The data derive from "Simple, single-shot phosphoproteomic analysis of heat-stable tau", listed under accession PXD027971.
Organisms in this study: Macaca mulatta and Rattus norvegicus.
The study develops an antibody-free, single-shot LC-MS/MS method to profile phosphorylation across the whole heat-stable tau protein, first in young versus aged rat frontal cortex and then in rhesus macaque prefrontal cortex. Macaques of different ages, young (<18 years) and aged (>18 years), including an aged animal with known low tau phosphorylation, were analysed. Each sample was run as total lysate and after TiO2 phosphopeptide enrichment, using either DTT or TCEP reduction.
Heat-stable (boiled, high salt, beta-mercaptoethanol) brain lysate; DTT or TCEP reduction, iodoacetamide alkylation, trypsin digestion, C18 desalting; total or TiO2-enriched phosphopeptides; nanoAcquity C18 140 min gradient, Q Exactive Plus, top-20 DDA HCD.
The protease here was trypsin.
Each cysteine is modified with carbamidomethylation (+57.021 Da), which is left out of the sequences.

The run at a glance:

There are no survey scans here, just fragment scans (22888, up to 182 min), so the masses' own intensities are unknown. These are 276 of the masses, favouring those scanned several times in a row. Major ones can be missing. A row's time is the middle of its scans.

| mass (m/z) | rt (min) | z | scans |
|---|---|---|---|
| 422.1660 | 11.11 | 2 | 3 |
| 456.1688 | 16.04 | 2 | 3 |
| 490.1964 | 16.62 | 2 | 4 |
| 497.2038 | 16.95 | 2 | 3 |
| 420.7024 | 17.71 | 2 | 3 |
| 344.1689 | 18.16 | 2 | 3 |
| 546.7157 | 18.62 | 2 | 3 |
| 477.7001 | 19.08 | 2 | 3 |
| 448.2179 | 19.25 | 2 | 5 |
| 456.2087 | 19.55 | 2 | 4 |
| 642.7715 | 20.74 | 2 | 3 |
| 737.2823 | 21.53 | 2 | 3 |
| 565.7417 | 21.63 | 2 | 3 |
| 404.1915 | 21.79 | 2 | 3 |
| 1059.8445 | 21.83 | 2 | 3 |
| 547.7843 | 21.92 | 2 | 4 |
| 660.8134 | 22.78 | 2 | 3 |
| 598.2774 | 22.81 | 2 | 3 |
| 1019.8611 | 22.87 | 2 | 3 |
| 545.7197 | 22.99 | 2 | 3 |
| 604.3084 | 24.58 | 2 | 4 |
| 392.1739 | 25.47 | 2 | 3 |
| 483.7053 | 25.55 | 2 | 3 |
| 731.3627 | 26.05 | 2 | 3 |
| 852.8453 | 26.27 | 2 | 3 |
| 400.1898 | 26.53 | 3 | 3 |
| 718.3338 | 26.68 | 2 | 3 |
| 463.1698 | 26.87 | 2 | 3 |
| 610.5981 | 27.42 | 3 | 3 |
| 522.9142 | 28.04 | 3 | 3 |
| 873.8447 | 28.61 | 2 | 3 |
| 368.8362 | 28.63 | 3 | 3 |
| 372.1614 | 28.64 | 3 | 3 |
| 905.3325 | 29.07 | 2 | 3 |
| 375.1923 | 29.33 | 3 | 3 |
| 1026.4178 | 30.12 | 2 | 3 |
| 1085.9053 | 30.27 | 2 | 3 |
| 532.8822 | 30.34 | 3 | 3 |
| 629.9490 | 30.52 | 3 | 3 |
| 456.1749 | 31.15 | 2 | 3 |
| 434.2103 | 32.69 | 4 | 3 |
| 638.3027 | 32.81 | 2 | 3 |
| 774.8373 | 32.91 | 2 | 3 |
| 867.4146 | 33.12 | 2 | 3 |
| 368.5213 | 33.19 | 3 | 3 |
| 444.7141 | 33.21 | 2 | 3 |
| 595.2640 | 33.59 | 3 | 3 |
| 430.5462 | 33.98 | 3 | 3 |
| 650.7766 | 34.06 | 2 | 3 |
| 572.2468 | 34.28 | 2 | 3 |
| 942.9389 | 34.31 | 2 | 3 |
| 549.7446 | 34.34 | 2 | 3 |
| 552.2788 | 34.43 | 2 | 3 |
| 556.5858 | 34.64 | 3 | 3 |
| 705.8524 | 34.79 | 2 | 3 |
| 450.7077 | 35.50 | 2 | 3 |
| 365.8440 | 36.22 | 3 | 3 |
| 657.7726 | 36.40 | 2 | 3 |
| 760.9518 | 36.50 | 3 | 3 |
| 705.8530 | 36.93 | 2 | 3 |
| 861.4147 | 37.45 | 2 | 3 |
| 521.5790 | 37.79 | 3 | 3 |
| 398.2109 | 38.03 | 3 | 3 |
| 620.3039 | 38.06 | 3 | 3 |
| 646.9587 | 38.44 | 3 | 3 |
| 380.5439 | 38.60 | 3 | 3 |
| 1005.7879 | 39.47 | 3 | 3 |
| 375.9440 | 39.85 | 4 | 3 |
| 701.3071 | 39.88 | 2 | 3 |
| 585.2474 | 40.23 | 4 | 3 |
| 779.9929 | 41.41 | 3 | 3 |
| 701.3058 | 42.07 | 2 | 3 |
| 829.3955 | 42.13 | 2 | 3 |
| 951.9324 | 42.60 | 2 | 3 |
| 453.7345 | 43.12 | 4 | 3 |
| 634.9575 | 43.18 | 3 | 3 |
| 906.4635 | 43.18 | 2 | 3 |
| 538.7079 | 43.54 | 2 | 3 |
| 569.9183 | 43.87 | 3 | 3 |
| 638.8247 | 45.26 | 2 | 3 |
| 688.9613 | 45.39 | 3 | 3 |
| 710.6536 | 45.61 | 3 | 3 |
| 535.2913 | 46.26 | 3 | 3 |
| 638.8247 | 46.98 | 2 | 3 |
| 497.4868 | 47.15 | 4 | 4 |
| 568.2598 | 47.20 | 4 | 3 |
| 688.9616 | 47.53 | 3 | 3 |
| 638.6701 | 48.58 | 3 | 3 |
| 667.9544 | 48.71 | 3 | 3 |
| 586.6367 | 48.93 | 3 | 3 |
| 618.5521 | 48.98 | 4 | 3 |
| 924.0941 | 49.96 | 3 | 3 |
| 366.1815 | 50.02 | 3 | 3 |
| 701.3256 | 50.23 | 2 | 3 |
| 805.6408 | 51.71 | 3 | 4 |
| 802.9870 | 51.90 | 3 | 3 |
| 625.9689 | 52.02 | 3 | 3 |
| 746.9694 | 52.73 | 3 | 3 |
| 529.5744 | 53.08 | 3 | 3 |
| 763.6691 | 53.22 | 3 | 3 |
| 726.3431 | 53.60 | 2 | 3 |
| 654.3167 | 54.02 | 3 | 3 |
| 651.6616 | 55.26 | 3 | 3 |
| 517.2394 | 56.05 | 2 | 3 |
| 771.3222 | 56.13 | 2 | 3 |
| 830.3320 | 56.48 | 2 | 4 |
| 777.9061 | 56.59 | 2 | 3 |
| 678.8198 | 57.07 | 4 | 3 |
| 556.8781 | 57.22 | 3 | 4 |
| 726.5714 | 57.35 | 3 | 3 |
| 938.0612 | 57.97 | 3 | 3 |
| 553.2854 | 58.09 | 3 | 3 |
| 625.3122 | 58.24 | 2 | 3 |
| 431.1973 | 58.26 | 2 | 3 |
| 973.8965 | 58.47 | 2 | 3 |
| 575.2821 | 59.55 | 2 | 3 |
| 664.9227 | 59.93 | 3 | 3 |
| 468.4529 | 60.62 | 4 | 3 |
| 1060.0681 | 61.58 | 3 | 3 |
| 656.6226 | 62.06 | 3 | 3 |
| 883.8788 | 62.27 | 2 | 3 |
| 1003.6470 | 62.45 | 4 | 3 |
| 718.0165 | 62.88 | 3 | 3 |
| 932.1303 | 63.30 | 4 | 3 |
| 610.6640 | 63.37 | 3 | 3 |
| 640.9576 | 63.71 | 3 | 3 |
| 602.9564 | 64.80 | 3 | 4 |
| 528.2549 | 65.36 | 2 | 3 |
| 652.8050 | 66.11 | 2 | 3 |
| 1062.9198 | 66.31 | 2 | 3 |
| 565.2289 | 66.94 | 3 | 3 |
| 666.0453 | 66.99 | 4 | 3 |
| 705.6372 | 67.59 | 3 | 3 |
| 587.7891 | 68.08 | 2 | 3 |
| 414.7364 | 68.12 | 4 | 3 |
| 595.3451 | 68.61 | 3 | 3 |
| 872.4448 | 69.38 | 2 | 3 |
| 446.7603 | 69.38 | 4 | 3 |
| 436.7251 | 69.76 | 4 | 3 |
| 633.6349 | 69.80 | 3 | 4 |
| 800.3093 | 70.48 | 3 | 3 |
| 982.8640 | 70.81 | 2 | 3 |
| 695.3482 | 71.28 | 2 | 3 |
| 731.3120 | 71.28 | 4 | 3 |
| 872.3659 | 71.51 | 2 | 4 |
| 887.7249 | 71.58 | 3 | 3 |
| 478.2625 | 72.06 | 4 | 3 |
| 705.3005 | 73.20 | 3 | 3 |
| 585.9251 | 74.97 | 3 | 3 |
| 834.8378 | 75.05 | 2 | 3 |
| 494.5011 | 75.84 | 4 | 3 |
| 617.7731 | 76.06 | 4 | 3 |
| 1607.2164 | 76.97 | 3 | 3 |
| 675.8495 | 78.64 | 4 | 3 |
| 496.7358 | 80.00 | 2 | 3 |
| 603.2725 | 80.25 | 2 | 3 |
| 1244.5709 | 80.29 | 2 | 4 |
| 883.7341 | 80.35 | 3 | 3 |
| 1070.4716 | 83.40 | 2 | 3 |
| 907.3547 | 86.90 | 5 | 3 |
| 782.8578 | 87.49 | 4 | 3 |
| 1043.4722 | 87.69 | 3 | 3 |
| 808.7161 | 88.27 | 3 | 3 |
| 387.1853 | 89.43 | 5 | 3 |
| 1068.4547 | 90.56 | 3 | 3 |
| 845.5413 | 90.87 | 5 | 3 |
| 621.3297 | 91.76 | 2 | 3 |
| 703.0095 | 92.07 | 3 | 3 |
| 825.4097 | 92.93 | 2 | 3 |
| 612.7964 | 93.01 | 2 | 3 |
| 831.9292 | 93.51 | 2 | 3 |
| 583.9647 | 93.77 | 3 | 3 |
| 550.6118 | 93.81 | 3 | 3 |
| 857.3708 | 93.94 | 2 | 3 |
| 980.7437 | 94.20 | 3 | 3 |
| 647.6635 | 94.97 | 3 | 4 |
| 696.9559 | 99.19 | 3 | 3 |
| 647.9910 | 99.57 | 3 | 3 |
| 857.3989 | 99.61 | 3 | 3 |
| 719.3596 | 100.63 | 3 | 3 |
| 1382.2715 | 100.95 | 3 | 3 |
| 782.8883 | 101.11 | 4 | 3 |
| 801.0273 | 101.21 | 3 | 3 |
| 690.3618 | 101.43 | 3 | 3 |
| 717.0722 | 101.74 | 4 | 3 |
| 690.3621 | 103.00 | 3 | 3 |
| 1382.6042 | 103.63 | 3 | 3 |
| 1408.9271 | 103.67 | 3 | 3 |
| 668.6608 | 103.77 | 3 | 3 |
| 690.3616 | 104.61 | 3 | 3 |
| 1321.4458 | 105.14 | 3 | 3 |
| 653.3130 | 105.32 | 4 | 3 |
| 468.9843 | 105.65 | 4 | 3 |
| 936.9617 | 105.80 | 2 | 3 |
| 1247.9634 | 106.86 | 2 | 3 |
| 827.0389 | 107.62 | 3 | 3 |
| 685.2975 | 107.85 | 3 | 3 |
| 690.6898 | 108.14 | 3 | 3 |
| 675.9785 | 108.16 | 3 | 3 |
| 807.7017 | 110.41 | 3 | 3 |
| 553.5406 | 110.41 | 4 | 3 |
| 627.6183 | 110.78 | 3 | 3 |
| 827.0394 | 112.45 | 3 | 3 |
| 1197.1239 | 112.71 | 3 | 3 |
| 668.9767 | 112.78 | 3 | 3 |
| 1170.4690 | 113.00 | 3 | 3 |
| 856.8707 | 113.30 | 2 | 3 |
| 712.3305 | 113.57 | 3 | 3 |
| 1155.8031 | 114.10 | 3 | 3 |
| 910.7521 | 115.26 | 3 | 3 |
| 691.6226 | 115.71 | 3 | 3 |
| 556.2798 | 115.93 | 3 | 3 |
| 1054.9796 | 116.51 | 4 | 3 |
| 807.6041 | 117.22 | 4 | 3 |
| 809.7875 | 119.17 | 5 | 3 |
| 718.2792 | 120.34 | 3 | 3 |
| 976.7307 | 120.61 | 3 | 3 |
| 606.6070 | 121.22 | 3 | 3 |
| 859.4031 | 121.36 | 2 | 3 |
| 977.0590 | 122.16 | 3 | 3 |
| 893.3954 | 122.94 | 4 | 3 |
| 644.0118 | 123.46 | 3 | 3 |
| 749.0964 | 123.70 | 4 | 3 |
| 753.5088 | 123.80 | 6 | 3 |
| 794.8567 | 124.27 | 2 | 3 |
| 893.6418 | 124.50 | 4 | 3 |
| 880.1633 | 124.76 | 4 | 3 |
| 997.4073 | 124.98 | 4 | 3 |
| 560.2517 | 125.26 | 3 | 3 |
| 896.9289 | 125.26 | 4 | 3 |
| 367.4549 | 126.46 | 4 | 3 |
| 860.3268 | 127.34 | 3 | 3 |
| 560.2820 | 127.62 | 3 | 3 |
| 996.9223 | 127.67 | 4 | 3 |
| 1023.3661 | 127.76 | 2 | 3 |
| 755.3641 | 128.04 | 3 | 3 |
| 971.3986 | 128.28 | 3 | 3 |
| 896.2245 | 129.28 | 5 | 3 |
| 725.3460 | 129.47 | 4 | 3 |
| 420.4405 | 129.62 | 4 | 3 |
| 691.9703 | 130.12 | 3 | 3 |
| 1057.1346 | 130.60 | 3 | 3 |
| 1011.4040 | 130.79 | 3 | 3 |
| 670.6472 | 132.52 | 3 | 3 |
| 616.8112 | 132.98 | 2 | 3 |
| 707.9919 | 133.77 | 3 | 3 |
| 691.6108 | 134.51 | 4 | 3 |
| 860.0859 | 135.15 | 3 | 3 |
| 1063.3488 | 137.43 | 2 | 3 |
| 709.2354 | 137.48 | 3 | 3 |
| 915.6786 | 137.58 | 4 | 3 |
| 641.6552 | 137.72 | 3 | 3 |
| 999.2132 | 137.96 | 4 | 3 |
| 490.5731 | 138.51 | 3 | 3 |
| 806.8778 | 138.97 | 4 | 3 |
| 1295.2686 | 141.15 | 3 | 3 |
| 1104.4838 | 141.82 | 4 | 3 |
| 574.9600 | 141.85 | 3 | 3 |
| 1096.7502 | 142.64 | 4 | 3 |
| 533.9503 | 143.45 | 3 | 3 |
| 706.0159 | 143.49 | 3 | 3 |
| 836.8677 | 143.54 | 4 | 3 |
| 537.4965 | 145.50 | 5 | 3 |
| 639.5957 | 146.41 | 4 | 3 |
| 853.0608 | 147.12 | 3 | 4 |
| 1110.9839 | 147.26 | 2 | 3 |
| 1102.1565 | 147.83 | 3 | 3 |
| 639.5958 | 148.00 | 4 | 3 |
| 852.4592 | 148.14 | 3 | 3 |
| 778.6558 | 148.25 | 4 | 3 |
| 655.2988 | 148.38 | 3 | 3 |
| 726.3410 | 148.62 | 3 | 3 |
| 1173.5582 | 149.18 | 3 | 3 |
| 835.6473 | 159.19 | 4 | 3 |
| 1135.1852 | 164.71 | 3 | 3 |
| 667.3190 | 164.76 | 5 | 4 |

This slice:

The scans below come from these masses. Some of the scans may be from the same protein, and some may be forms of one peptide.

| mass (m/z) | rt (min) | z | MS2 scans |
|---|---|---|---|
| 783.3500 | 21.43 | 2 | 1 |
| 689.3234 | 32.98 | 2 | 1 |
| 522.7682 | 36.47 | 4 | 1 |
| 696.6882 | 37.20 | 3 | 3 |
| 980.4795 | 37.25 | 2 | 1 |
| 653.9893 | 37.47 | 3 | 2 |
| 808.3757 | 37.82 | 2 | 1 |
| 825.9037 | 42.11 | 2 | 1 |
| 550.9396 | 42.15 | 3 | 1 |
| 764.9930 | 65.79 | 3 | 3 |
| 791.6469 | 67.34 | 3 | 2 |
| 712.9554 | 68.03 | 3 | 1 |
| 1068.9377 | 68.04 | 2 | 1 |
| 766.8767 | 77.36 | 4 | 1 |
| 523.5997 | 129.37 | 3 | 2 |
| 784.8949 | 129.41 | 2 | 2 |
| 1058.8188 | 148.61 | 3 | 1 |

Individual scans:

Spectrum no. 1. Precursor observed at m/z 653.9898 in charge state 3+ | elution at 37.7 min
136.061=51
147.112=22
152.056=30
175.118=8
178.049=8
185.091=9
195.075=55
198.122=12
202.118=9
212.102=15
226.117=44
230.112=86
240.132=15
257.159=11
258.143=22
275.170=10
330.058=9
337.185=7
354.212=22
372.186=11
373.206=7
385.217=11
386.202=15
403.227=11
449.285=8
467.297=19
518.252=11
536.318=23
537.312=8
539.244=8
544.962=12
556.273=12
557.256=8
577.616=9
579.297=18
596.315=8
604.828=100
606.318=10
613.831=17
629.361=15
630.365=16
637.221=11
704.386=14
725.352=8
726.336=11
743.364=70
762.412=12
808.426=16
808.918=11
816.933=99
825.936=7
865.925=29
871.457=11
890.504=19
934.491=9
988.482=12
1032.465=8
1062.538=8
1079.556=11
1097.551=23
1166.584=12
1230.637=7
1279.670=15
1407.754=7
Assignment: TQPQKIS(+79.97)PEKPQDQQK 0.99
Source protein: Protein piccolo (Pclo, Q9JKS6, Rattus norvegicus)
Peak assignments: y1 at 147.112 | int. QP-CO at 198.122 | y3++ at 202.118 | b2-H2O at 212.102 | int. QP at 226.117 | b2 at 230.112 | y2-H2O at 257.159 | y2-NH3 at 258.143 | y2 at 275.170 | int. PQK at 354.212 | y6++ at 372.186 | y3-H2O at 385.217 | y3-NH3 at 386.202 | y3 at 403.227 | int. PQKI at 467.297 | y4 at 518.252 | y14+++ at 577.616 | y12-H3PO4++ at 704.386 | y6-H2O at 725.352 | y6-NH3 at 726.336 | y6 at 743.364 | y14-H3PO4++ at 816.933 | y14++ at 865.925 | y7 at 871.457 | y9 at 1097.551 | y10-H3PO4 at 1166.584 | y12-H3PO4 at 1407.754

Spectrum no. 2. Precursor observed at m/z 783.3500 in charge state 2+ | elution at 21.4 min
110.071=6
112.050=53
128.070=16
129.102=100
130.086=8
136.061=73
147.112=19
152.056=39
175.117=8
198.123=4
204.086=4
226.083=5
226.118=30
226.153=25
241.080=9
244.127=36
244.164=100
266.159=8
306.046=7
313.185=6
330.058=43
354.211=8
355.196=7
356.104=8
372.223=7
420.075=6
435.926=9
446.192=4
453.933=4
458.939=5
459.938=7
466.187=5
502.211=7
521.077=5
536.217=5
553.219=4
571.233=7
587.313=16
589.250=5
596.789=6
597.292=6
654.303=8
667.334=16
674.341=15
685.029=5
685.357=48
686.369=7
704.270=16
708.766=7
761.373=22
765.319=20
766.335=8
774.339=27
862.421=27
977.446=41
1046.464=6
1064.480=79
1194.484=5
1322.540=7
Assignment: EEDKSDTSSSQQPK 0.99
Source protein: Protein piccolo (Pclo, Q9JKS6, Rattus norvegicus)
Peak assignments: y1-H2O at 129.102 | y1-NH3 at 130.086 | y1 at 147.112 | int. QP-CO at 198.123 | int. QP at 226.118 | y2-H2O at 226.153 | b2-H2O at 241.080 | int. DK at 244.127 | y2 at 244.164 | y3-H2O at 354.211 | y3-NH3 at 355.196 | b3-H2O at 356.104 | y3 at 372.223 | b4 at 502.211 | b5-H2O at 571.233 | y5 at 587.313 | b5 at 589.250 | y11++ at 596.789 | y11++ M+1 at 597.292 | y12++ at 654.303 | y6 at 674.341 | b6 at 704.270 | y7 at 761.373 | precursor-H2O++ at 774.339 | y8 at 862.421 | y9 at 977.446 | y10-H2O at 1046.464 | y10 at 1064.480 | b12 at 1322.540

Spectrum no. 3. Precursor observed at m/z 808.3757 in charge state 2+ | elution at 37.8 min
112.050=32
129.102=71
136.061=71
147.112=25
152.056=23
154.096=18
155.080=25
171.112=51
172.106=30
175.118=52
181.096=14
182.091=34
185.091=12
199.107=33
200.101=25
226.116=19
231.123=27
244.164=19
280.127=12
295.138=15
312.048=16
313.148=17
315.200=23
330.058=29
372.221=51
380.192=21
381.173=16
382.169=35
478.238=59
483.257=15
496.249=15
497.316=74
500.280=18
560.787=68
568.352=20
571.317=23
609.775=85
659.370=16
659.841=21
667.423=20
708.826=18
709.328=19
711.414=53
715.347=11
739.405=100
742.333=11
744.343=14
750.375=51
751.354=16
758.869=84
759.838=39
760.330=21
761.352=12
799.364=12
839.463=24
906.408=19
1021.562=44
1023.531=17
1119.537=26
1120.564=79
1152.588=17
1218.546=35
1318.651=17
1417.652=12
Assignment: QAPTPSQS(+79.97)PAAQGPAK 0.95
Source protein: Protein piccolo (Pclo, Q9JKS6, Rattus norvegicus)
Peak assignments: y1-H2O at 129.102 | y1 at 147.112 | int. GP at 155.080 | int. PT-CO at 171.112 | a2 at 172.106 | int. PT-H2O at 181.096 | b2-H2O at 182.091 | int. PS at 185.091 | int. PT at 199.107 | b2 at 200.101 | int. GPA at 226.116 | b3-NH3 at 280.127 | int. PSQ-H2O at 295.138 | int. PSQ at 313.148 | y3 at 315.200 | y4 at 372.221 | b4-H2O at 380.192 | b4-NH3 at 381.173 | y5-NH3 at 483.257 | y5 at 500.280 | y12-H3PO4++ at 560.787 | y6 at 571.317 | y12++ at 609.775 | y14-H3PO4++ at 659.841 | y14++ at 708.826 | y14++ M+1 at 709.328 | y8 at 739.405 | y15++ at 744.343 | precursor-H2O++ at 799.364 | y9 at 906.408 | y12-H3PO4 at 1120.564 | y12 at 1218.546

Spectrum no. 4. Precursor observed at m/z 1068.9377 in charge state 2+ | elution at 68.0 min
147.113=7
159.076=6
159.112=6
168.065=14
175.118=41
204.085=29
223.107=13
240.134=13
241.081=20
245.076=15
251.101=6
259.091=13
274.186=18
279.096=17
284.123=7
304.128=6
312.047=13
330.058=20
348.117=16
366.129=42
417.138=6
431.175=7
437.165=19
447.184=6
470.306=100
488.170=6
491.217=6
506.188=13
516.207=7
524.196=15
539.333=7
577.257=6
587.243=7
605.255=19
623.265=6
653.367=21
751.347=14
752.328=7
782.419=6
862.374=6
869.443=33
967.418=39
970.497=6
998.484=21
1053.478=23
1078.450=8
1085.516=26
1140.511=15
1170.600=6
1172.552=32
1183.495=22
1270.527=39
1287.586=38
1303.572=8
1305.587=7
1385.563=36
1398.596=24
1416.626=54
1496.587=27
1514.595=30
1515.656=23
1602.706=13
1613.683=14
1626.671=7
Assignment: ASYDSVEDSSESENS(+79.97)PVVR 0.99
Source protein: Protein piccolo (Pclo, Q9JKS6, Rattus norvegicus)
Peak assignments: b2 at 159.076 | y1 at 175.118 | int. SY-CO at 223.107 | int. ED at 245.076 | int. SY at 251.101 | y2 at 274.186 | int. YD at 279.096 | b3-H2O at 304.128 | int. SYD-H2O at 348.117 | int. SYD at 366.129 | int. DSVE at 431.175 | b4 at 437.165 | y4 at 470.306 | b5-H2O at 506.188 | b5 at 524.196 | y5-H3PO4 at 539.333 | b6-H2O at 605.255 | b6 at 623.265 | y6-H3PO4 at 653.367 | y6 at 751.347 | y7-H3PO4 at 782.419 | y7-H2O at 862.374 | y8-H3PO4 at 869.443 | y8 at 967.418 | y9-H3PO4 at 998.484 | y9-H2O at 1078.450 | y10-H3PO4 at 1085.516 | y11-H3PO4 at 1172.552 | y10 at 1183.495 | y11 at 1270.527 | y12-H3PO4 at 1287.586 | y12 at 1385.563 | y13-H3PO4 at 1416.626 | y13-H2O at 1496.587 | y13 at 1514.595 | y15-H3PO4 at 1602.706

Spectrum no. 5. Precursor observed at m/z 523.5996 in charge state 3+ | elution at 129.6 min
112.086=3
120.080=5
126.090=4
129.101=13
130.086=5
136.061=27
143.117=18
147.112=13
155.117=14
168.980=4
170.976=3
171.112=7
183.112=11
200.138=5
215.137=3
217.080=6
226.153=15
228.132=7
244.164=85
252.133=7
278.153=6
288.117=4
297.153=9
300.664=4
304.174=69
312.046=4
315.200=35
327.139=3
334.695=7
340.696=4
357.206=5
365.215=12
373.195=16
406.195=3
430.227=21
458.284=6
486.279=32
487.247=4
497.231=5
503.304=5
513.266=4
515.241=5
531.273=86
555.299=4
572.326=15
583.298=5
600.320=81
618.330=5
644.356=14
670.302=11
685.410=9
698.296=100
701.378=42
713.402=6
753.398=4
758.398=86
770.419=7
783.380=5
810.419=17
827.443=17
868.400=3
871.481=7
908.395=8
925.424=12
Assignment: RFS(+79.97)LNLGGITDAPK 0.99
Source protein: Protein piccolo (Pclo, Q9JKS6, Rattus norvegicus)
Peak assignments: imm. R-NH3 at 112.086 | imm. F at 120.080 | y1-H2O at 129.101 | y1-NH3 at 130.086 | int. LG-CO at 143.117 | y1 at 147.112 | int. LG at 171.112 | int. LN-CO at 200.138 | int. IT at 215.137 | int. TD at 217.080 | y2-H2O at 226.153 | int. LN at 228.132 | y2 at 244.164 | int. TDA at 288.117 | b5-H3PO4++ at 300.664 | b2 at 304.174 | y3 at 315.200 | b6-H3PO4++ at 357.206 | b3-H3PO4 at 373.195 | b6++ at 406.195 | y4 at 430.227 | b4-H3PO4 at 486.279 | y5-H2O at 513.266 | y5 at 531.273 | b5-H3PO4 at 600.320 | y6 at 644.356 | a5 at 670.302 | b5 at 698.296 | y7 at 701.378 | b6-H3PO4 at 713.402 | y8 at 758.398 | b7-H3PO4 at 770.419 | b8-H3PO4 at 827.443 | b7 at 868.400 | y9 at 871.481 | b8-NH3 at 908.395 | b8 at 925.424

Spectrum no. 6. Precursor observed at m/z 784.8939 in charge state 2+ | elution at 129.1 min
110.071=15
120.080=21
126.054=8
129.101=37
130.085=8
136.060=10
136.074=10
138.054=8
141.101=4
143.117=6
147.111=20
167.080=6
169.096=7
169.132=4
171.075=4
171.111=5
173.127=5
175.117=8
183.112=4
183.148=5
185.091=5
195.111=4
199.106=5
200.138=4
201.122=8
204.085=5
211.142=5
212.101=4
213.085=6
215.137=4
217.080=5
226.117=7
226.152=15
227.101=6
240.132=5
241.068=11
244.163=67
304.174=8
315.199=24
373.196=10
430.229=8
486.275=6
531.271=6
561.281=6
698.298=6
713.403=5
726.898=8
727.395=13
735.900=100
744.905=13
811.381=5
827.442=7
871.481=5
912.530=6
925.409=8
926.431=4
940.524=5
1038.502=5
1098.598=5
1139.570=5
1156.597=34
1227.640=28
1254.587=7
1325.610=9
Same neutral mass as scan 5, in a different charge state and at about the same time. The peaks in common include scan 5's b5, b8, y1, y2, y3, y4, y5 and y9.
Assignment: RFS(+79.97)LNLGGITDAPK 0.99
Source protein: Protein piccolo (Pclo, Q9JKS6, Rattus norvegicus)
Peak assignments: imm. F at 120.080 | y1-H2O at 129.101 | y1-NH3 at 130.085 | int. AP-CO at 141.101 | int. LG-CO at 143.117 | y1 at 147.111 | int. AP at 169.096 | int. LG at 171.111 | int. IT at 215.137 | int. TD at 217.080 | y2-H2O at 226.152 | y2 at 244.163 | b2 at 304.174 | y3 at 315.199 | b3-H3PO4 at 373.196 | y4 at 430.229 | b4-H3PO4 at 486.275 | y5 at 531.271 | b10-H2O++ at 561.281 | b5 at 698.298 | b6-H3PO4 at 713.403 | precursor-H3PO4++ at 735.900 | b6 at 811.381 | b8-H3PO4 at 827.442 | y9 at 871.481 | b8 at 925.409 | b9-H3PO4 at 940.524 | b9 at 1038.502 | y11 at 1098.598 | b11-H3PO4 at 1156.597 | b12-H3PO4 at 1227.640 | b11 at 1254.587 | b12 at 1325.610

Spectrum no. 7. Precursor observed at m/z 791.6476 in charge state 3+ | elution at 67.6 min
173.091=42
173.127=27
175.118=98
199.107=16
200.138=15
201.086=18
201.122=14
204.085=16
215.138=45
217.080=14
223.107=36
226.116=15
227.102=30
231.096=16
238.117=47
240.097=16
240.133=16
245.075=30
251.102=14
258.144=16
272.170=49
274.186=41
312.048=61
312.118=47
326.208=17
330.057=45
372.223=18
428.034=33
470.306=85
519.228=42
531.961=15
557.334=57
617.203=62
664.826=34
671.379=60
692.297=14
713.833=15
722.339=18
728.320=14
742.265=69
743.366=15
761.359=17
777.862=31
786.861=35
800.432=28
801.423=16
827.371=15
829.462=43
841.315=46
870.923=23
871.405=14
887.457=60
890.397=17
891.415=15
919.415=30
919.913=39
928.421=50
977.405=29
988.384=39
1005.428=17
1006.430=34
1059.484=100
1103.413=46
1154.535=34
Assignment: RASYDS(+79.97)VEDSS(+79.97)ESENSPVVR 0.45; alternatively RAS(+79.97)YDSVEDSS(+79.97)ESENSPVVR 0.25; alternatively RASYDS(+79.97)VEDS(+79.97)SESENSPVVR 0.20; alternatively RAS(+79.97)YDSVEDS(+79.97)SESENSPVVR 0.10
Source protein: Protein piccolo (Pclo, Q9JKS6, Rattus norvegicus)
Peak assignments for the first candidate: y1 at 175.118 | y2 at 274.186 | y4 at 470.306 | y5 at 557.334 | y6 at 671.379 | b6-H2O at 742.265 | b7-H3PO4 at 761.359 | y7 at 800.432 | b7-H2O at 841.315 | y8 at 887.457 | b8-H3PO4 at 890.397 | b8 at 988.384 | b9-H3PO4 at 1005.428 | b9 at 1103.413

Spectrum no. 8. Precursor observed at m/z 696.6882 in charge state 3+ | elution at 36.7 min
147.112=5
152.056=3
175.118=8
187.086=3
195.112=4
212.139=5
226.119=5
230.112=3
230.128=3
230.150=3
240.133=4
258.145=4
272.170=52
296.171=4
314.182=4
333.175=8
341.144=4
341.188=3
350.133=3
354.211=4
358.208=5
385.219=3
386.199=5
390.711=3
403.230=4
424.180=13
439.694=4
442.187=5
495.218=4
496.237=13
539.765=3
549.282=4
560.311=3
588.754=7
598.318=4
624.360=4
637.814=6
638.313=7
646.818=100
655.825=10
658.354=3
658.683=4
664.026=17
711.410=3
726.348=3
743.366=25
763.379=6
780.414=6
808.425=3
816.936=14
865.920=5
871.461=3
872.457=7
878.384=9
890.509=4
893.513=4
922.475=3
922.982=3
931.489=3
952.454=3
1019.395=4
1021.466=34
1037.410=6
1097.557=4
Against scan 1, this peptide measures about 128.10 Da heavier. The peaks in common include that scan's y1, y3, y6, y7, y9 and y14++. Shifted by that mass: that scan's b2 to 358.208 (b3 here).
Assignment: KTQPQKIS(+79.97)PEKPQDQQK 0.99
Source protein: Protein piccolo (Pclo, Q9JKS6, Rattus norvegicus)
Peak assignments: y1 at 147.112 | b2-H2O at 212.139 | b2 at 230.150 | y2-NH3 at 258.145 | int. PQD at 341.144 | int. PQK at 354.211 | b3 at 358.208 | y3-H2O at 385.219 | y3-NH3 at 386.199 | y3 at 403.230 | y9++ at 549.282 | b10-H3PO4++ at 560.311 | b11-H3PO4++ at 624.360 | precursor-H3PO4+++ at 664.026 | b6 at 711.410 | y6 at 743.366 | y14-H3PO4++ at 816.936 | y14++ at 865.920 | y7 at 871.461 | b8-H3PO4 at 893.513 | y16-H3PO4++ at 931.489 | y9 at 1097.557

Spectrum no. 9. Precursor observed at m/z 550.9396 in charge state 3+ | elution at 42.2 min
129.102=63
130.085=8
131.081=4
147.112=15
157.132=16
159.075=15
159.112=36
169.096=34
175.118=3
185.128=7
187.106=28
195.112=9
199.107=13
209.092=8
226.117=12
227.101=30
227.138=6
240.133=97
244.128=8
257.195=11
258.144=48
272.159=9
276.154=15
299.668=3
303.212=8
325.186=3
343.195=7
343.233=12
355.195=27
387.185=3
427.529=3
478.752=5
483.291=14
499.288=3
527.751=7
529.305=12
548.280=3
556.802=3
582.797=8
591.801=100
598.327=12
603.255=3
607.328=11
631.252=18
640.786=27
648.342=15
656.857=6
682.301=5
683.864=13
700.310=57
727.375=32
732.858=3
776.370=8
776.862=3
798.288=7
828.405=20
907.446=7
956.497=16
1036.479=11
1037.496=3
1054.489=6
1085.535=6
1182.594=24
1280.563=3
Assignment: VSALPEKKPS(+79.97)EEEK 0.99
Source protein: Protein piccolo (Pclo, Q9JKS6, Rattus norvegicus)
Peak assignments: y1-H2O at 129.102 | y1-NH3 at 130.085 | int. SA-CO at 131.081 | y1 at 147.112 | int. AL-CO at 157.132 | int. SA at 159.075 | a2 at 159.112 | b2-H2O at 169.096 | int. AL at 185.128 | b2 at 187.106 | int. PE-CO at 199.107 | int. PE-H2O at 209.092 | int. PE at 227.101 | b3-H2O at 240.133 | int. KK at 257.195 | b3 at 258.144 | int. SAL at 272.159 | y2 at 276.154 | int. PEK at 355.195 | y3-H2O at 387.185 | y8-H3PO4++ at 478.752 | int. PEKK at 483.291 | y8++ at 527.751 | y10-H3PO4++ at 591.801 | y5-H3PO4 at 603.255 | y10++ at 640.786 | y11-H3PO4++ at 648.342 | y12-H3PO4++ at 683.864 | y6-H3PO4 at 700.310 | y13-H3PO4++ at 727.375 | y12++ at 732.858 | y13++ at 776.370 | y6 at 798.288 | y7-H3PO4 at 828.405 | y8-H3PO4 at 956.497 | y8-H2O at 1036.479 | y8 at 1054.489 | y9-H3PO4 at 1085.535 | y10-H3PO4 at 1182.594 | y10 at 1280.563

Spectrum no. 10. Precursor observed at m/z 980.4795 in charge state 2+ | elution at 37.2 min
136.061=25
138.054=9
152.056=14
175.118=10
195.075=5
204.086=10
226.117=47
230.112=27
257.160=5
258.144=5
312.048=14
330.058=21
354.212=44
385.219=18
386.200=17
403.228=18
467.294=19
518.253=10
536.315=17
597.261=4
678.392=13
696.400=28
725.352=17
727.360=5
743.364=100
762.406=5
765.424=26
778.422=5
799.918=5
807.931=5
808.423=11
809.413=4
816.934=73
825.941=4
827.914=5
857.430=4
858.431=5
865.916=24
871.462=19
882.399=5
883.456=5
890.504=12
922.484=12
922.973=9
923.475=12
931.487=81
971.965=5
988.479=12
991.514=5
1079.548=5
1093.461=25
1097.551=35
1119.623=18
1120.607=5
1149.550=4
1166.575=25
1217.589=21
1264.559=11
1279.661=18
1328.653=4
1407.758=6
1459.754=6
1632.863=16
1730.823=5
The same neutral mass as scan 1, in a different charge state and at about the same time. Recurring here: that scan's b2, y3, y4, y6, y7, y9 and y14++.
Assignment: TQPQKIS(+79.97)PEKPQDQQK 0.99
Source protein: Protein piccolo (Pclo, Q9JKS6, Rattus norvegicus)
Peak assignments: int. QP at 226.117 | b2 at 230.112 | y2-H2O at 257.160 | y2-NH3 at 258.144 | int. PQK at 354.212 | y3-H2O at 385.219 | y3-NH3 at 386.200 | y3 at 403.228 | int. PQKI at 467.294 | y4 at 518.253 | int. PQDQQ at 597.261 | b6-H2O at 678.392 | b6 at 696.400 | y6-H2O at 725.352 | y6 at 743.364 | b7-H3PO4 at 765.424 | y14-H3PO4++ at 816.934 | b15-H3PO4++ at 858.431 | y14++ at 865.916 | y7 at 871.462 | precursor-H3PO4++ at 931.487 | precursor-NH3++ at 971.965 | b9-H3PO4 at 991.514 | y9-H2O at 1079.548 | y9 at 1097.551 | b10-H3PO4 at 1119.623 | y10-H3PO4 at 1166.575 | b10 at 1217.589 | y10 at 1264.559 | y11-H3PO4 at 1279.661 | y12-H3PO4 at 1407.758 | b13-H3PO4 at 1459.754 | y14-H3PO4 at 1632.863 | y14 at 1730.823

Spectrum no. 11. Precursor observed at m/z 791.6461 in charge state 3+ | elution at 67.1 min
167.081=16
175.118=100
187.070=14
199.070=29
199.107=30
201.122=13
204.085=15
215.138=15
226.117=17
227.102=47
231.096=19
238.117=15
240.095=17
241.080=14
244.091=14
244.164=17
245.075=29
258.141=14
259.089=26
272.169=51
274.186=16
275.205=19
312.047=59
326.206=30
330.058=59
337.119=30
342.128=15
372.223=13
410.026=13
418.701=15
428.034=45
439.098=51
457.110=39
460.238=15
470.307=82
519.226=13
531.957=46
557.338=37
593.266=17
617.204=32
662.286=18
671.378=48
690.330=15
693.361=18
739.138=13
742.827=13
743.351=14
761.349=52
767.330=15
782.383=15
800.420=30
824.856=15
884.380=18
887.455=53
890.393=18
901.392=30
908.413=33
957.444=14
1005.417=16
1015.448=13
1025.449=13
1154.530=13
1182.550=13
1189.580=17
Assignment: RASYDS(+79.97)VEDS(+79.97)SESENSPVVR 0.50; alternatively RASYDS(+79.97)VEDSS(+79.97)ESENSPVVR 0.50
Source protein: Protein piccolo (Pclo, Q9JKS6, Rattus norvegicus)
Peak assignments for the first candidate: y1 at 175.118 | y2 at 274.186 | y4 at 470.307 | y5 at 557.338 | b5 at 593.266 | b6-H3PO4 at 662.286 | y6 at 671.378 | b7-H3PO4 at 761.349 | y7 at 800.420 | y8 at 887.455 | b8-H3PO4 at 890.393 | b9-H3PO4 at 1005.417

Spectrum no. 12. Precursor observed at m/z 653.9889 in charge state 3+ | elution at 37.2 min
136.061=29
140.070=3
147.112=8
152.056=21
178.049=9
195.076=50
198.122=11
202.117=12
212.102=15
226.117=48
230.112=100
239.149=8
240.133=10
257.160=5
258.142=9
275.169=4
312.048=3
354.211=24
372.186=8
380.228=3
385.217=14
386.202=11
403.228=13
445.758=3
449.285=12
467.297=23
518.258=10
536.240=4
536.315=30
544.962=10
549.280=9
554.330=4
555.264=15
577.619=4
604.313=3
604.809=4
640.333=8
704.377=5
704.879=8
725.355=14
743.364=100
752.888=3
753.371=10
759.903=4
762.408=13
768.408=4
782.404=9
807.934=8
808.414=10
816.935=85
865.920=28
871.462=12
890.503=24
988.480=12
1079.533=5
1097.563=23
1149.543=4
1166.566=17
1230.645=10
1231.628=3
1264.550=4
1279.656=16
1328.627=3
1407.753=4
Same neutral mass as scan 10, in a different charge state and at about the same time. The peaks in common include that scan's b2, y3, y4, y6, y7, y9, y10 and y14++.
Assignment: TQPQKIS(+79.97)PEKPQDQQK 0.99
Source protein: Protein piccolo (Pclo, Q9JKS6, Rattus norvegicus)
Peak assignments: y1 at 147.112 | int. QP-CO at 198.122 | y3++ at 202.117 | b2-H2O at 212.102 | int. QP at 226.117 | b2 at 230.112 | y2-H2O at 257.160 | y2-NH3 at 258.142 | y2 at 275.169 | int. PQK at 354.211 | y6++ at 372.186 | y3-H2O at 385.217 | y3-NH3 at 386.202 | y3 at 403.228 | int. PQKI at 467.297 | y4 at 518.258 | b9-H2O++ at 536.240 | y9++ at 549.280 | y14+++ at 577.619 | y11-H3PO4++ at 640.333 | y12-H3PO4++ at 704.377 | y12-H3PO4++ M+1 at 704.879 | y6-H2O at 725.355 | y6 at 743.364 | y12++ at 753.371 | y13-H3PO4++ at 768.408 | y14-H3PO4++ at 816.935 | y14++ at 865.920 | y7 at 871.462 | y9-H2O at 1079.533 | y9 at 1097.563 | y10-H3PO4 at 1166.566 | y10 at 1264.550 | y11-H3PO4 at 1279.656 | y12-H3PO4 at 1407.753

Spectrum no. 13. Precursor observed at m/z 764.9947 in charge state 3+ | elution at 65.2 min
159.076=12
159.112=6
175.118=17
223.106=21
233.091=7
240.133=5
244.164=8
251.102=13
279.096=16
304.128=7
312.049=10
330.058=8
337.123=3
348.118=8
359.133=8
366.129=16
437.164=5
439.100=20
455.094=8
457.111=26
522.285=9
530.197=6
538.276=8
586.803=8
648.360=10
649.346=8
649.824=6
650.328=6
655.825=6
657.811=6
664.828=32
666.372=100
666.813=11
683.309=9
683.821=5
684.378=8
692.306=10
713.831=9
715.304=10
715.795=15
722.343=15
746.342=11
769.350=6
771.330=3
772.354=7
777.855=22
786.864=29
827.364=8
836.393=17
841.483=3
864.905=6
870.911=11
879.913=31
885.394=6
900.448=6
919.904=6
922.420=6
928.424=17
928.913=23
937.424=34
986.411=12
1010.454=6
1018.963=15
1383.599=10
Assignment: ASYDSVEDS(+79.97)SESENSPVVRR 0.50; alternatively ASYDSVEDSS(+79.97)ESENSPVVRR 0.45
Source protein: Protein piccolo (Pclo, Q9JKS6, Rattus norvegicus)
Peak assignments for the first candidate: b2 at 159.076 | y1 at 175.118 | b3-H2O at 304.128 | int. SYD-H2O at 348.118 | int. SYD at 366.129 | b4 at 437.164 | y9++ at 522.285 | y10++ at 586.803 | y12-H3PO4++ at 664.828 | y12++ at 713.831 | y13-H3PO4++ at 722.343 | y13++ at 771.330 | y14-H3PO4++ at 786.864 | y15-H3PO4++ at 836.393 | y16-H3PO4++ at 879.913 | y15++ at 885.394 | y16-H2O++ at 919.904 | y16++ at 928.913 | y17-H3PO4++ at 937.424 | y17++ at 986.411 | y18-H3PO4++ at 1018.963

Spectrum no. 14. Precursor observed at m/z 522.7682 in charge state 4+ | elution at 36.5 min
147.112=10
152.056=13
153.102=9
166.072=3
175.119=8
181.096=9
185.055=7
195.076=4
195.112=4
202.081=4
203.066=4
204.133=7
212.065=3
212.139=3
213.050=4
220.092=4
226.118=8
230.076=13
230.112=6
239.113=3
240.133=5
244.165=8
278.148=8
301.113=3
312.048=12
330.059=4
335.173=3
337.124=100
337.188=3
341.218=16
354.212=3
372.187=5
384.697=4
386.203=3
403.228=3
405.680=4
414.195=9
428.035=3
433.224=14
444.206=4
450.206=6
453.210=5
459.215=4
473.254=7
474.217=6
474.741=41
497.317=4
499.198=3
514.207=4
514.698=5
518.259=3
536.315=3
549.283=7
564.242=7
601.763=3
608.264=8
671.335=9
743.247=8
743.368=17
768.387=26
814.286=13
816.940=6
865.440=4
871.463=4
Same neutral mass as scan 8, at another charge and at about the same time. Recurring here: scan 8's y1, y3, y6, y7 and y9++.
Assignment: KTQPQKIS(+79.97)PEKPQDQQK 0.90
Source protein: Protein piccolo (Pclo, Q9JKS6, Rattus norvegicus)
Peak assignments: y1 at 147.112 | b2-H2O at 212.139 | y6++ at 372.187 | y3-NH3 at 386.203 | y3 at 403.228 | y4 at 518.259 | y9++ at 549.283 | y6 at 743.368 | y14-H3PO4++ at 816.940 | y7 at 871.463

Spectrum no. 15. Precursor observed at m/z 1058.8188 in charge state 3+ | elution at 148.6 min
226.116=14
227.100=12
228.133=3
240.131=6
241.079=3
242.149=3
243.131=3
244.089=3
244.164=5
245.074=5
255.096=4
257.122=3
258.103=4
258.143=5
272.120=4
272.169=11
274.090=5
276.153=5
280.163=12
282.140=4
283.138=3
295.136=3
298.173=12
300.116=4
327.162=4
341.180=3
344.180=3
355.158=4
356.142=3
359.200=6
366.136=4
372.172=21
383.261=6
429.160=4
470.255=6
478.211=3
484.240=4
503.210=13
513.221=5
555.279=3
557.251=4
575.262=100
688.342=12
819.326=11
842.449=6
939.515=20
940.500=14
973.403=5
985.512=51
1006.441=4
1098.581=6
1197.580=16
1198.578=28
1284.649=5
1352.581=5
Assignment: SPQGLSDTGYSSDGISGS(+79.97)LGEIPSLIPSDEK via the M+1 peak 0.30; alternatively SPQGLSDTGYSSDGIS(+79.97)GSLGEIPSLIPSDEK via the M+1 peak 0.20; alternatively SPQGLSDTGYSS(+79.97)DGISGSLGEIPSLIPSDEK via the M+1 peak 0.15; alternatively SPQGLSDTGYS(+79.97)SDGISGSLGEIPSLIPSDEK via the M+1 peak 0.10; alternatively something else 0.25
Source protein: Protein piccolo (Pclo, Q9JKS6, Rattus norvegicus), if the peptide is right
Peak assignments for the first candidate: y2-H2O at 258.143 | y2 at 276.153 | int. IPS-H2O at 280.163 | int. PQG at 283.138 | b3-H2O at 295.136 | int. IPS at 298.173 | int. PSD at 300.116 | int. PSDE at 429.160 | y4 at 478.211 | y5-H2O at 557.251 | y5 at 575.262 | y6 at 688.342 | y9 at 985.512 | b10 at 1006.441 | y12 at 1284.649

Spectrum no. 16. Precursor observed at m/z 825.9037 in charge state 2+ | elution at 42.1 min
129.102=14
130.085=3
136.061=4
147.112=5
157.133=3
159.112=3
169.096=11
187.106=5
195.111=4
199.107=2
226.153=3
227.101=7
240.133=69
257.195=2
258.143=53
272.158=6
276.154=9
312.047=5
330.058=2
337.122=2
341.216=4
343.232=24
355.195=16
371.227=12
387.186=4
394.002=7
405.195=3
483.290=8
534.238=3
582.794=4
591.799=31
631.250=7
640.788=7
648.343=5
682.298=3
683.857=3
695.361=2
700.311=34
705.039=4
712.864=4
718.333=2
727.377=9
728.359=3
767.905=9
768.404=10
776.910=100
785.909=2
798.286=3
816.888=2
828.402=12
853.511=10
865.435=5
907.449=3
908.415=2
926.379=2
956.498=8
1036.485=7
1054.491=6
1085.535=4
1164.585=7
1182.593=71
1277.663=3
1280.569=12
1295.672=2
The same neutral mass as scan 9, in a different charge state and at about the same time. The peaks in common include scan 9's b2, b3, y1, y2, y6, y10 and y10++.
Assignment: VSALPEKKPS(+79.97)EEEK 0.99
Source protein: Protein piccolo (Pclo, Q9JKS6, Rattus norvegicus)
Peak assignments: y1-H2O at 129.102 | y1-NH3 at 130.085 | y1 at 147.112 | a2 at 159.112 | b2-H2O at 169.096 | b2 at 187.106 | int. PE-CO at 199.107 | int. KP at 226.153 | int. PE at 227.101 | b3-H2O at 240.133 | int. KK at 257.195 | b3 at 258.143 | int. SAL at 272.158 | y2 at 276.154 | a4 at 343.232 | int. PEK at 355.195 | b4 at 371.227 | y3-H2O at 387.186 | y3 at 405.195 | int. PEKK at 483.290 | y4 at 534.238 | y10-H3PO4++ at 591.799 | y10++ at 640.788 | y11-H3PO4++ at 648.343 | y12-H3PO4++ at 683.857 | y6-H3PO4 at 700.311 | y13-H3PO4++ at 727.377 | precursor-H3PO4++ at 776.910 | y6 at 798.286 | precursor-H2O++ at 816.888 | y7-H3PO4 at 828.402 | b8 at 853.511 | y7 at 926.379 | y8-H3PO4 at 956.498 | y9-H3PO4 at 1085.535 | y10-H3PO4 at 1182.593 | b12-H3PO4 at 1277.663 | y10 at 1280.569 | y11-H3PO4 at 1295.672

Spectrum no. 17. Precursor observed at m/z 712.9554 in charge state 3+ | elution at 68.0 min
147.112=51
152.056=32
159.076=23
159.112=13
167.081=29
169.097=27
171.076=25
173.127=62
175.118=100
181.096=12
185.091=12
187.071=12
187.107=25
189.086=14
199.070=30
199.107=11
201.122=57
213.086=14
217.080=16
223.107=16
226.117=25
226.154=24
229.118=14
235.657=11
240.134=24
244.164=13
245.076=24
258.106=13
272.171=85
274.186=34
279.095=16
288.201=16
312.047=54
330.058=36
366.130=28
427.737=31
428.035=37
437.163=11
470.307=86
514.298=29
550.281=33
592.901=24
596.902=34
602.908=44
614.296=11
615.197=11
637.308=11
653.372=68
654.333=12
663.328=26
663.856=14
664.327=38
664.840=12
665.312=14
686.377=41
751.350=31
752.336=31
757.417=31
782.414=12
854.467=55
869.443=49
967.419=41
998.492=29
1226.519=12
The same neutral mass as scan 4, in a different charge state and at about the same time. The peaks in common include that scan's b2, b4, y1, y2, y4, y6 and y8.
Assignment: ASYDSVEDSSESENS(+79.97)PVVR 0.99
Source protein: Protein piccolo (Pclo, Q9JKS6, Rattus norvegicus)
Peak assignments: b2 at 159.076 | y1 at 175.118 | y4++ at 235.657 | y2 at 274.186 | int. SYD at 366.130 | b4 at 437.163 | y4 at 470.307 | y5 at 637.308 | y6-H3PO4 at 653.372 | y6 at 751.350 | y7-H3PO4 at 782.414 | y8-H3PO4 at 869.443 | y8 at 967.419 | y9-H3PO4 at 998.492

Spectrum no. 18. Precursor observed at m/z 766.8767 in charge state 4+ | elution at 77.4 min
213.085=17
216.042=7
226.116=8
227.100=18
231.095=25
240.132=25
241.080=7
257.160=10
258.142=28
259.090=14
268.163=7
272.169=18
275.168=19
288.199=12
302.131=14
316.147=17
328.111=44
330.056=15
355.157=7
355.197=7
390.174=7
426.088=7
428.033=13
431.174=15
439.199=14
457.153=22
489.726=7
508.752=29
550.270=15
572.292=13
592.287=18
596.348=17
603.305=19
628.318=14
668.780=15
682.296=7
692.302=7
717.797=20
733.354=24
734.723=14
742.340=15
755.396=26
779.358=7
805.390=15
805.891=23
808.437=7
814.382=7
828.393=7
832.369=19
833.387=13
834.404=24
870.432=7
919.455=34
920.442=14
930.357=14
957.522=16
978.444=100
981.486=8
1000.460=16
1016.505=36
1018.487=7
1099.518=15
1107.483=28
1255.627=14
Assignment: TEAEKPVPEKETASIEKT(+79.97)PPMVTTDQK 0.85; alternatively something else 0.15
Source protein: Protein piccolo (Pclo, Q9JKS6, Rattus norvegicus)
Peak assignments: b2-H2O at 213.085 | b2 at 231.095 | y2-H2O at 257.160 | y2-NH3 at 258.142 | y2 at 275.168 | b3 at 302.131 | int. EKP at 355.197 | b4 at 431.174 | y9++ at 508.752 | y10-H3PO4++ at 550.270 | y5 at 592.287 | b7 at 755.396 | b16++ at 870.432 | y8 at 919.455 | y17++ at 978.444 | b9 at 981.486 | y9 at 1016.505 | y10-H3PO4 at 1099.518

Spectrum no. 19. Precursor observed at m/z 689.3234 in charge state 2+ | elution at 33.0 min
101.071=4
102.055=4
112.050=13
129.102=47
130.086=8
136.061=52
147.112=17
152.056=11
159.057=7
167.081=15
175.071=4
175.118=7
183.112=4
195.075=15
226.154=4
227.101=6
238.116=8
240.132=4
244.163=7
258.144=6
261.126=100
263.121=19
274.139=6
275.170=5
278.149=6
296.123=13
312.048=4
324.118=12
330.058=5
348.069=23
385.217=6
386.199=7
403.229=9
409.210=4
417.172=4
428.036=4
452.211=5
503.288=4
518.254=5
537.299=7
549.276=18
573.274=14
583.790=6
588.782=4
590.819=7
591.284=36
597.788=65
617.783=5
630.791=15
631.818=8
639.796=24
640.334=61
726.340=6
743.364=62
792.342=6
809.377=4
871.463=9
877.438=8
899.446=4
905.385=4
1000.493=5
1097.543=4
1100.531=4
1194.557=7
Against scan 10, the neutral mass is about 582.31 Da lighter. Recurring here: scan 10's y3, y4, y6, y7 and y9.
Assignment: IS(+79.97)PEKPQDQQK 0.99
Source protein: Protein piccolo (Pclo, Q9JKS6, Rattus norvegicus)
Peak assignments: imm. Q at 101.071 | imm. E at 102.055 | y1-H2O at 129.102 | y1-NH3 at 130.086 | y1 at 147.112 | b2-H3PO4 at 183.112 | y2-NH3 at 258.144 | y2 at 275.170 | y3-H2O at 385.217 | y3-NH3 at 386.199 | y3 at 403.229 | b4-H3PO4 at 409.210 | y4 at 518.254 | b5-H3PO4 at 537.299 | y9++ at 549.276 | y10-H3PO4++ at 583.790 | precursor-H3PO4++ at 640.334 | y6-NH3 at 726.340 | y6 at 743.364 | y7 at 871.463 | b8-H3PO4 at 877.438 | y8 at 1000.493 | y9 at 1097.543

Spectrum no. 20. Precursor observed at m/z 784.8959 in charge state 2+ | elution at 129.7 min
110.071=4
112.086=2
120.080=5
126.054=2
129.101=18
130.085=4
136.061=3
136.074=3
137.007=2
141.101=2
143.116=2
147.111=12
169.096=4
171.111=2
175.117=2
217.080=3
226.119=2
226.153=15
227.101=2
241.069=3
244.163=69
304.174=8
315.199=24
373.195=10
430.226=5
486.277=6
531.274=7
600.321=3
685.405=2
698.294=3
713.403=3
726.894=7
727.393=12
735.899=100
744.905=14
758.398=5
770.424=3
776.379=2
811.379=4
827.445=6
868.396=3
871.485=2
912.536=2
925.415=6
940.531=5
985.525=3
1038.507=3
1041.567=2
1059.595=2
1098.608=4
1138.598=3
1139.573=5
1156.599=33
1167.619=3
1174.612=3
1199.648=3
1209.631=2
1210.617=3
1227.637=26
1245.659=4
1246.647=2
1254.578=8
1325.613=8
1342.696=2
The same neutral mass as scan 5, at another charge and at about the same time. Recurring here: that scan's b8, y1, y2, y3, y4, y5, y8 and y9.
Assignment: RFS(+79.97)LNLGGITDAPK 0.99
Source protein: Protein piccolo (Pclo, Q9JKS6, Rattus norvegicus)
Peak assignments: imm. R-NH3 at 112.086 | imm. F at 120.080 | y1-H2O at 129.101 | y1-NH3 at 130.085 | int. AP-CO at 141.101 | int. LG-CO at 143.116 | y1 at 147.111 | int. AP at 169.096 | int. LG at 171.111 | int. TD at 217.080 | y2-H2O at 226.153 | y2 at 244.163 | b2 at 304.174 | y3 at 315.199 | b3-H3PO4 at 373.195 | y4 at 430.226 | b4-H3PO4 at 486.277 | y5 at 531.274 | b5-H3PO4 at 600.321 | b5 at 698.294 | b6-H3PO4 at 713.403 | precursor-H3PO4++ at 735.899 | y8 at 758.398 | b7-H3PO4 at 770.424 | precursor-NH3++ at 776.379 | b6 at 811.379 | b8-H3PO4 at 827.445 | b7 at 868.396 | y9 at 871.485 | b8 at 925.415 | b9-H3PO4 at 940.531 | y10 at 985.525 | b9 at 1038.507 | b10-H3PO4 at 1041.567 | y11 at 1098.608 | b11-H3PO4 at 1156.599 | y12-H3PO4 at 1167.619 | b12-H3PO4 at 1227.637 | b11 at 1254.578 | b12 at 1325.613

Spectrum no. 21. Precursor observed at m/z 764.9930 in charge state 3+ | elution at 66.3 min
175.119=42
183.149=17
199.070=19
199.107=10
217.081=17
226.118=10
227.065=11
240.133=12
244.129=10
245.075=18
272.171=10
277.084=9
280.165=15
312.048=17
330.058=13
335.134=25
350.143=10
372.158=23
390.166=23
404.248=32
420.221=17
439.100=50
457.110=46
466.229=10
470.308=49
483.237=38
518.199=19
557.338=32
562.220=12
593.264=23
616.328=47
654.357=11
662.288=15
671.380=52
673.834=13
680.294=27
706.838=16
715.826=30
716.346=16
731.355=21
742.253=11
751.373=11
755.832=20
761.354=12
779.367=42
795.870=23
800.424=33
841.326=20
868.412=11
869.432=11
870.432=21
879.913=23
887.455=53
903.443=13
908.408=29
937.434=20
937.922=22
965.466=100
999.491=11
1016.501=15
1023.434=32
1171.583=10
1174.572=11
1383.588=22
Against scan 4, the neutral mass is about 156.10 Da heavier. The peaks in common include scan 4's y1 and y4. Moved by the same mass: scan 4's b4 to 593.264 (b5 here), b5 to 680.294 (b6 here), b6 to 779.367 (b7 here).
Assignment: RASYDSVEDS(+79.97)SESENSPVVR 0.65; alternatively RASYDSVEDSS(+79.97)ESENSPVVR 0.35
Source protein: Protein piccolo (Pclo, Q9JKS6, Rattus norvegicus)
Peak assignments for the first candidate: y1 at 175.119 | y4 at 470.308 | y5 at 557.338 | b5 at 593.264 | y6-NH3 at 654.357 | b6-H2O at 662.288 | y6 at 671.380 | b6 at 680.294 | a7 at 751.373 | b7-H2O at 761.354 | b7 at 779.367 | y7 at 800.424 | y8-NH3 at 870.432 | y8 at 887.455 | b8 at 908.408 | y9 at 1016.501 | b9 at 1023.434

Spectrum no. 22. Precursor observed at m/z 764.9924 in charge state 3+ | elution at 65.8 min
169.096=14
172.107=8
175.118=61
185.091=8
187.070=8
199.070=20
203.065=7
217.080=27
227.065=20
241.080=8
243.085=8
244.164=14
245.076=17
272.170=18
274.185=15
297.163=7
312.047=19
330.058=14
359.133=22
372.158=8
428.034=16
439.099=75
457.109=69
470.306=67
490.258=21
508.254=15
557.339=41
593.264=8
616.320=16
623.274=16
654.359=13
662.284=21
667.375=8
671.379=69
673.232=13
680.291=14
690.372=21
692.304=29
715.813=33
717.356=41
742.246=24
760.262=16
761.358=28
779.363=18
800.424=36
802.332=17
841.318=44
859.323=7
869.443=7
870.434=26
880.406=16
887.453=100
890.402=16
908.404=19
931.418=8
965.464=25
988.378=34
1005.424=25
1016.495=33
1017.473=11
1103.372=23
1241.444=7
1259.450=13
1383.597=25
Against scan 4, this peptide measures about 156.09 Da heavier. The peaks in common include scan 4's y1, y2 and y4.
Assignment: RAS(+79.97)YDSVEDSSESENSPVVR 0.90; alternatively RASYDS(+79.97)VEDSSESENSPVVR 0.10
Source protein: Protein piccolo (Pclo, Q9JKS6, Rattus norvegicus)
Peak assignments for the first candidate: y1 at 175.118 | int. SP at 185.091 | int. SE-H2O at 199.070 | int. DS at 203.065 | int. SE at 217.080 | int. ED-H2O at 227.065 | int. ED at 245.076 | y2 at 274.185 | b3-H3PO4 at 297.163 | y4 at 470.306 | y5 at 557.339 | y6-NH3 at 654.359 | b6-H3PO4 at 662.284 | y6 at 671.379 | b5 at 673.232 | b6-H2O at 742.246 | b6 at 760.262 | b7-H3PO4 at 761.358 | y7 at 800.424 | b7-H2O at 841.318 | b7 at 859.323 | y8-H2O at 869.443 | y8-NH3 at 870.434 | y8 at 887.453 | b8-H3PO4 at 890.402 | b8 at 988.378 | b9-H3PO4 at 1005.424 | y9 at 1016.495 | b11-H2O at 1259.450

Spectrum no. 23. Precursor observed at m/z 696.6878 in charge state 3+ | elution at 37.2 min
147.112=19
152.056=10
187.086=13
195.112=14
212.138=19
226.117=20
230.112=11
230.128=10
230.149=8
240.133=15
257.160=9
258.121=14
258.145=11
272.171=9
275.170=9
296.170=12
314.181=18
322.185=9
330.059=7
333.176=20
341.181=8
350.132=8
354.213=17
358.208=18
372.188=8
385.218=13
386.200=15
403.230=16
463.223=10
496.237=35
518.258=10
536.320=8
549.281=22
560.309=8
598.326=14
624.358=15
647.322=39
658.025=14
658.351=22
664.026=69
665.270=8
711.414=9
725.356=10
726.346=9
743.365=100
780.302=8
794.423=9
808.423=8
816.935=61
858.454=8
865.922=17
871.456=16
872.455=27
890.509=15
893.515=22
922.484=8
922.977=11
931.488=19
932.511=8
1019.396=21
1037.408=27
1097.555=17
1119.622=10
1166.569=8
The same precursor as scan 8. The peaks in common include scan 8's b6, y1, y3, y6, y7, y9, y9++ and y14++.
Assignment: KTQPQKIS(+79.97)PEKPQDQQK 0.99
Source protein: Protein piccolo (Pclo, Q9JKS6, Rattus norvegicus)
Peak assignments: y1 at 147.112 | b2-H2O at 212.138 | int. QP at 226.117 | int. TQ at 230.112 | b2 at 230.149 | y2-H2O at 257.160 | y2-NH3 at 258.145 | y2 at 275.170 | b3-NH3 at 341.181 | int. PQK at 354.213 | b3 at 358.208 | y6++ at 372.188 | y3-H2O at 385.218 | y3-NH3 at 386.200 | y3 at 403.230 | y4 at 518.258 | y9++ at 549.281 | b10-H3PO4++ at 560.309 | b11-H3PO4++ at 624.358 | precursor-H3PO4+++ at 664.026 | b6 at 711.414 | y6-H2O at 725.356 | y6-NH3 at 726.346 | y6 at 743.365 | b14-H3PO4++ at 794.423 | y14-H3PO4++ at 816.935 | b15-H3PO4++ at 858.454 | y14++ at 865.922 | y7 at 871.456 | b8-H3PO4 at 893.515 | b16-H3PO4++ at 922.484 | y16-H3PO4++ at 931.488 | y9 at 1097.555 | b10-H3PO4 at 1119.622 | y10-H3PO4 at 1166.569

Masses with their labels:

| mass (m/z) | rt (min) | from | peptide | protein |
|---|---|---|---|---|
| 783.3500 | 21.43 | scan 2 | EEDKSDTSSSQQPK | Pclo |
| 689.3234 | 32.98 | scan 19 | IS(+79.97)PEKPQDQQK | Pclo |
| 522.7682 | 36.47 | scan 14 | KTQPQKIS(+79.97)PEKPQDQQK | Pclo |
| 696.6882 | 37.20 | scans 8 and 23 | KTQPQKIS(+79.97)PEKPQDQQK | Pclo |
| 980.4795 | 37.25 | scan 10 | TQPQKIS(+79.97)PEKPQDQQK | Pclo |
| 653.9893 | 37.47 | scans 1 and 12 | TQPQKIS(+79.97)PEKPQDQQK | Pclo |
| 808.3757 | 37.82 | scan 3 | QAPTPSQS(+79.97)PAAQGPAK | Pclo |
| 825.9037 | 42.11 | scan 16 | VSALPEKKPS(+79.97)EEEK | Pclo |
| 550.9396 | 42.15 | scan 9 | VSALPEKKPS(+79.97)EEEK | Pclo |
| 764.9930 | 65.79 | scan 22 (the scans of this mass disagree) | RAS(+79.97)YDSVEDSSESENSPVVR (site uncertain) | Pclo |
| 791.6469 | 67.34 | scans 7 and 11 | RASYDS(+79.97)VEDS(+79.97)SESENSPVVR (site uncertain) | Pclo |
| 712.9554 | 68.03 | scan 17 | ASYDSVEDSSESENS(+79.97)PVVR | Pclo |
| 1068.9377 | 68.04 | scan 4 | ASYDSVEDSSESENS(+79.97)PVVR | Pclo |
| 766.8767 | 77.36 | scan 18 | TEAEKPVPEKETASIEKT(+79.97)PPMVTTDQK | Pclo |
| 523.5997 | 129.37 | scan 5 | RFS(+79.97)LNLGGITDAPK | Pclo |
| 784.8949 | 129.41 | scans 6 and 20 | RFS(+79.97)LNLGGITDAPK | Pclo |
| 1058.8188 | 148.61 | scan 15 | SPQGLSDTGYSSDGISGS(+79.97)LGEIPSLIPSDEK via the M+1 peak (only a guess) | Pclo, if the peptide is right |

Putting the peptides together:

- Scans 1, 2, 3, 4, 5, 6, 7, 8, 9, 10, 11, 12, 13, 14, 16, 17, 18, 19, 20, 21, 22 and 23: 11 peptides of Protein piccolo (Pclo, Q9JKS6, Rattus norvegicus). These scans cover residues 855-868, 917-932, 1116-1142, 1153-1166, 1290-1303, 1383-1399 and 1454-1474 of its 5085 residues. Scan 15 may belong here too.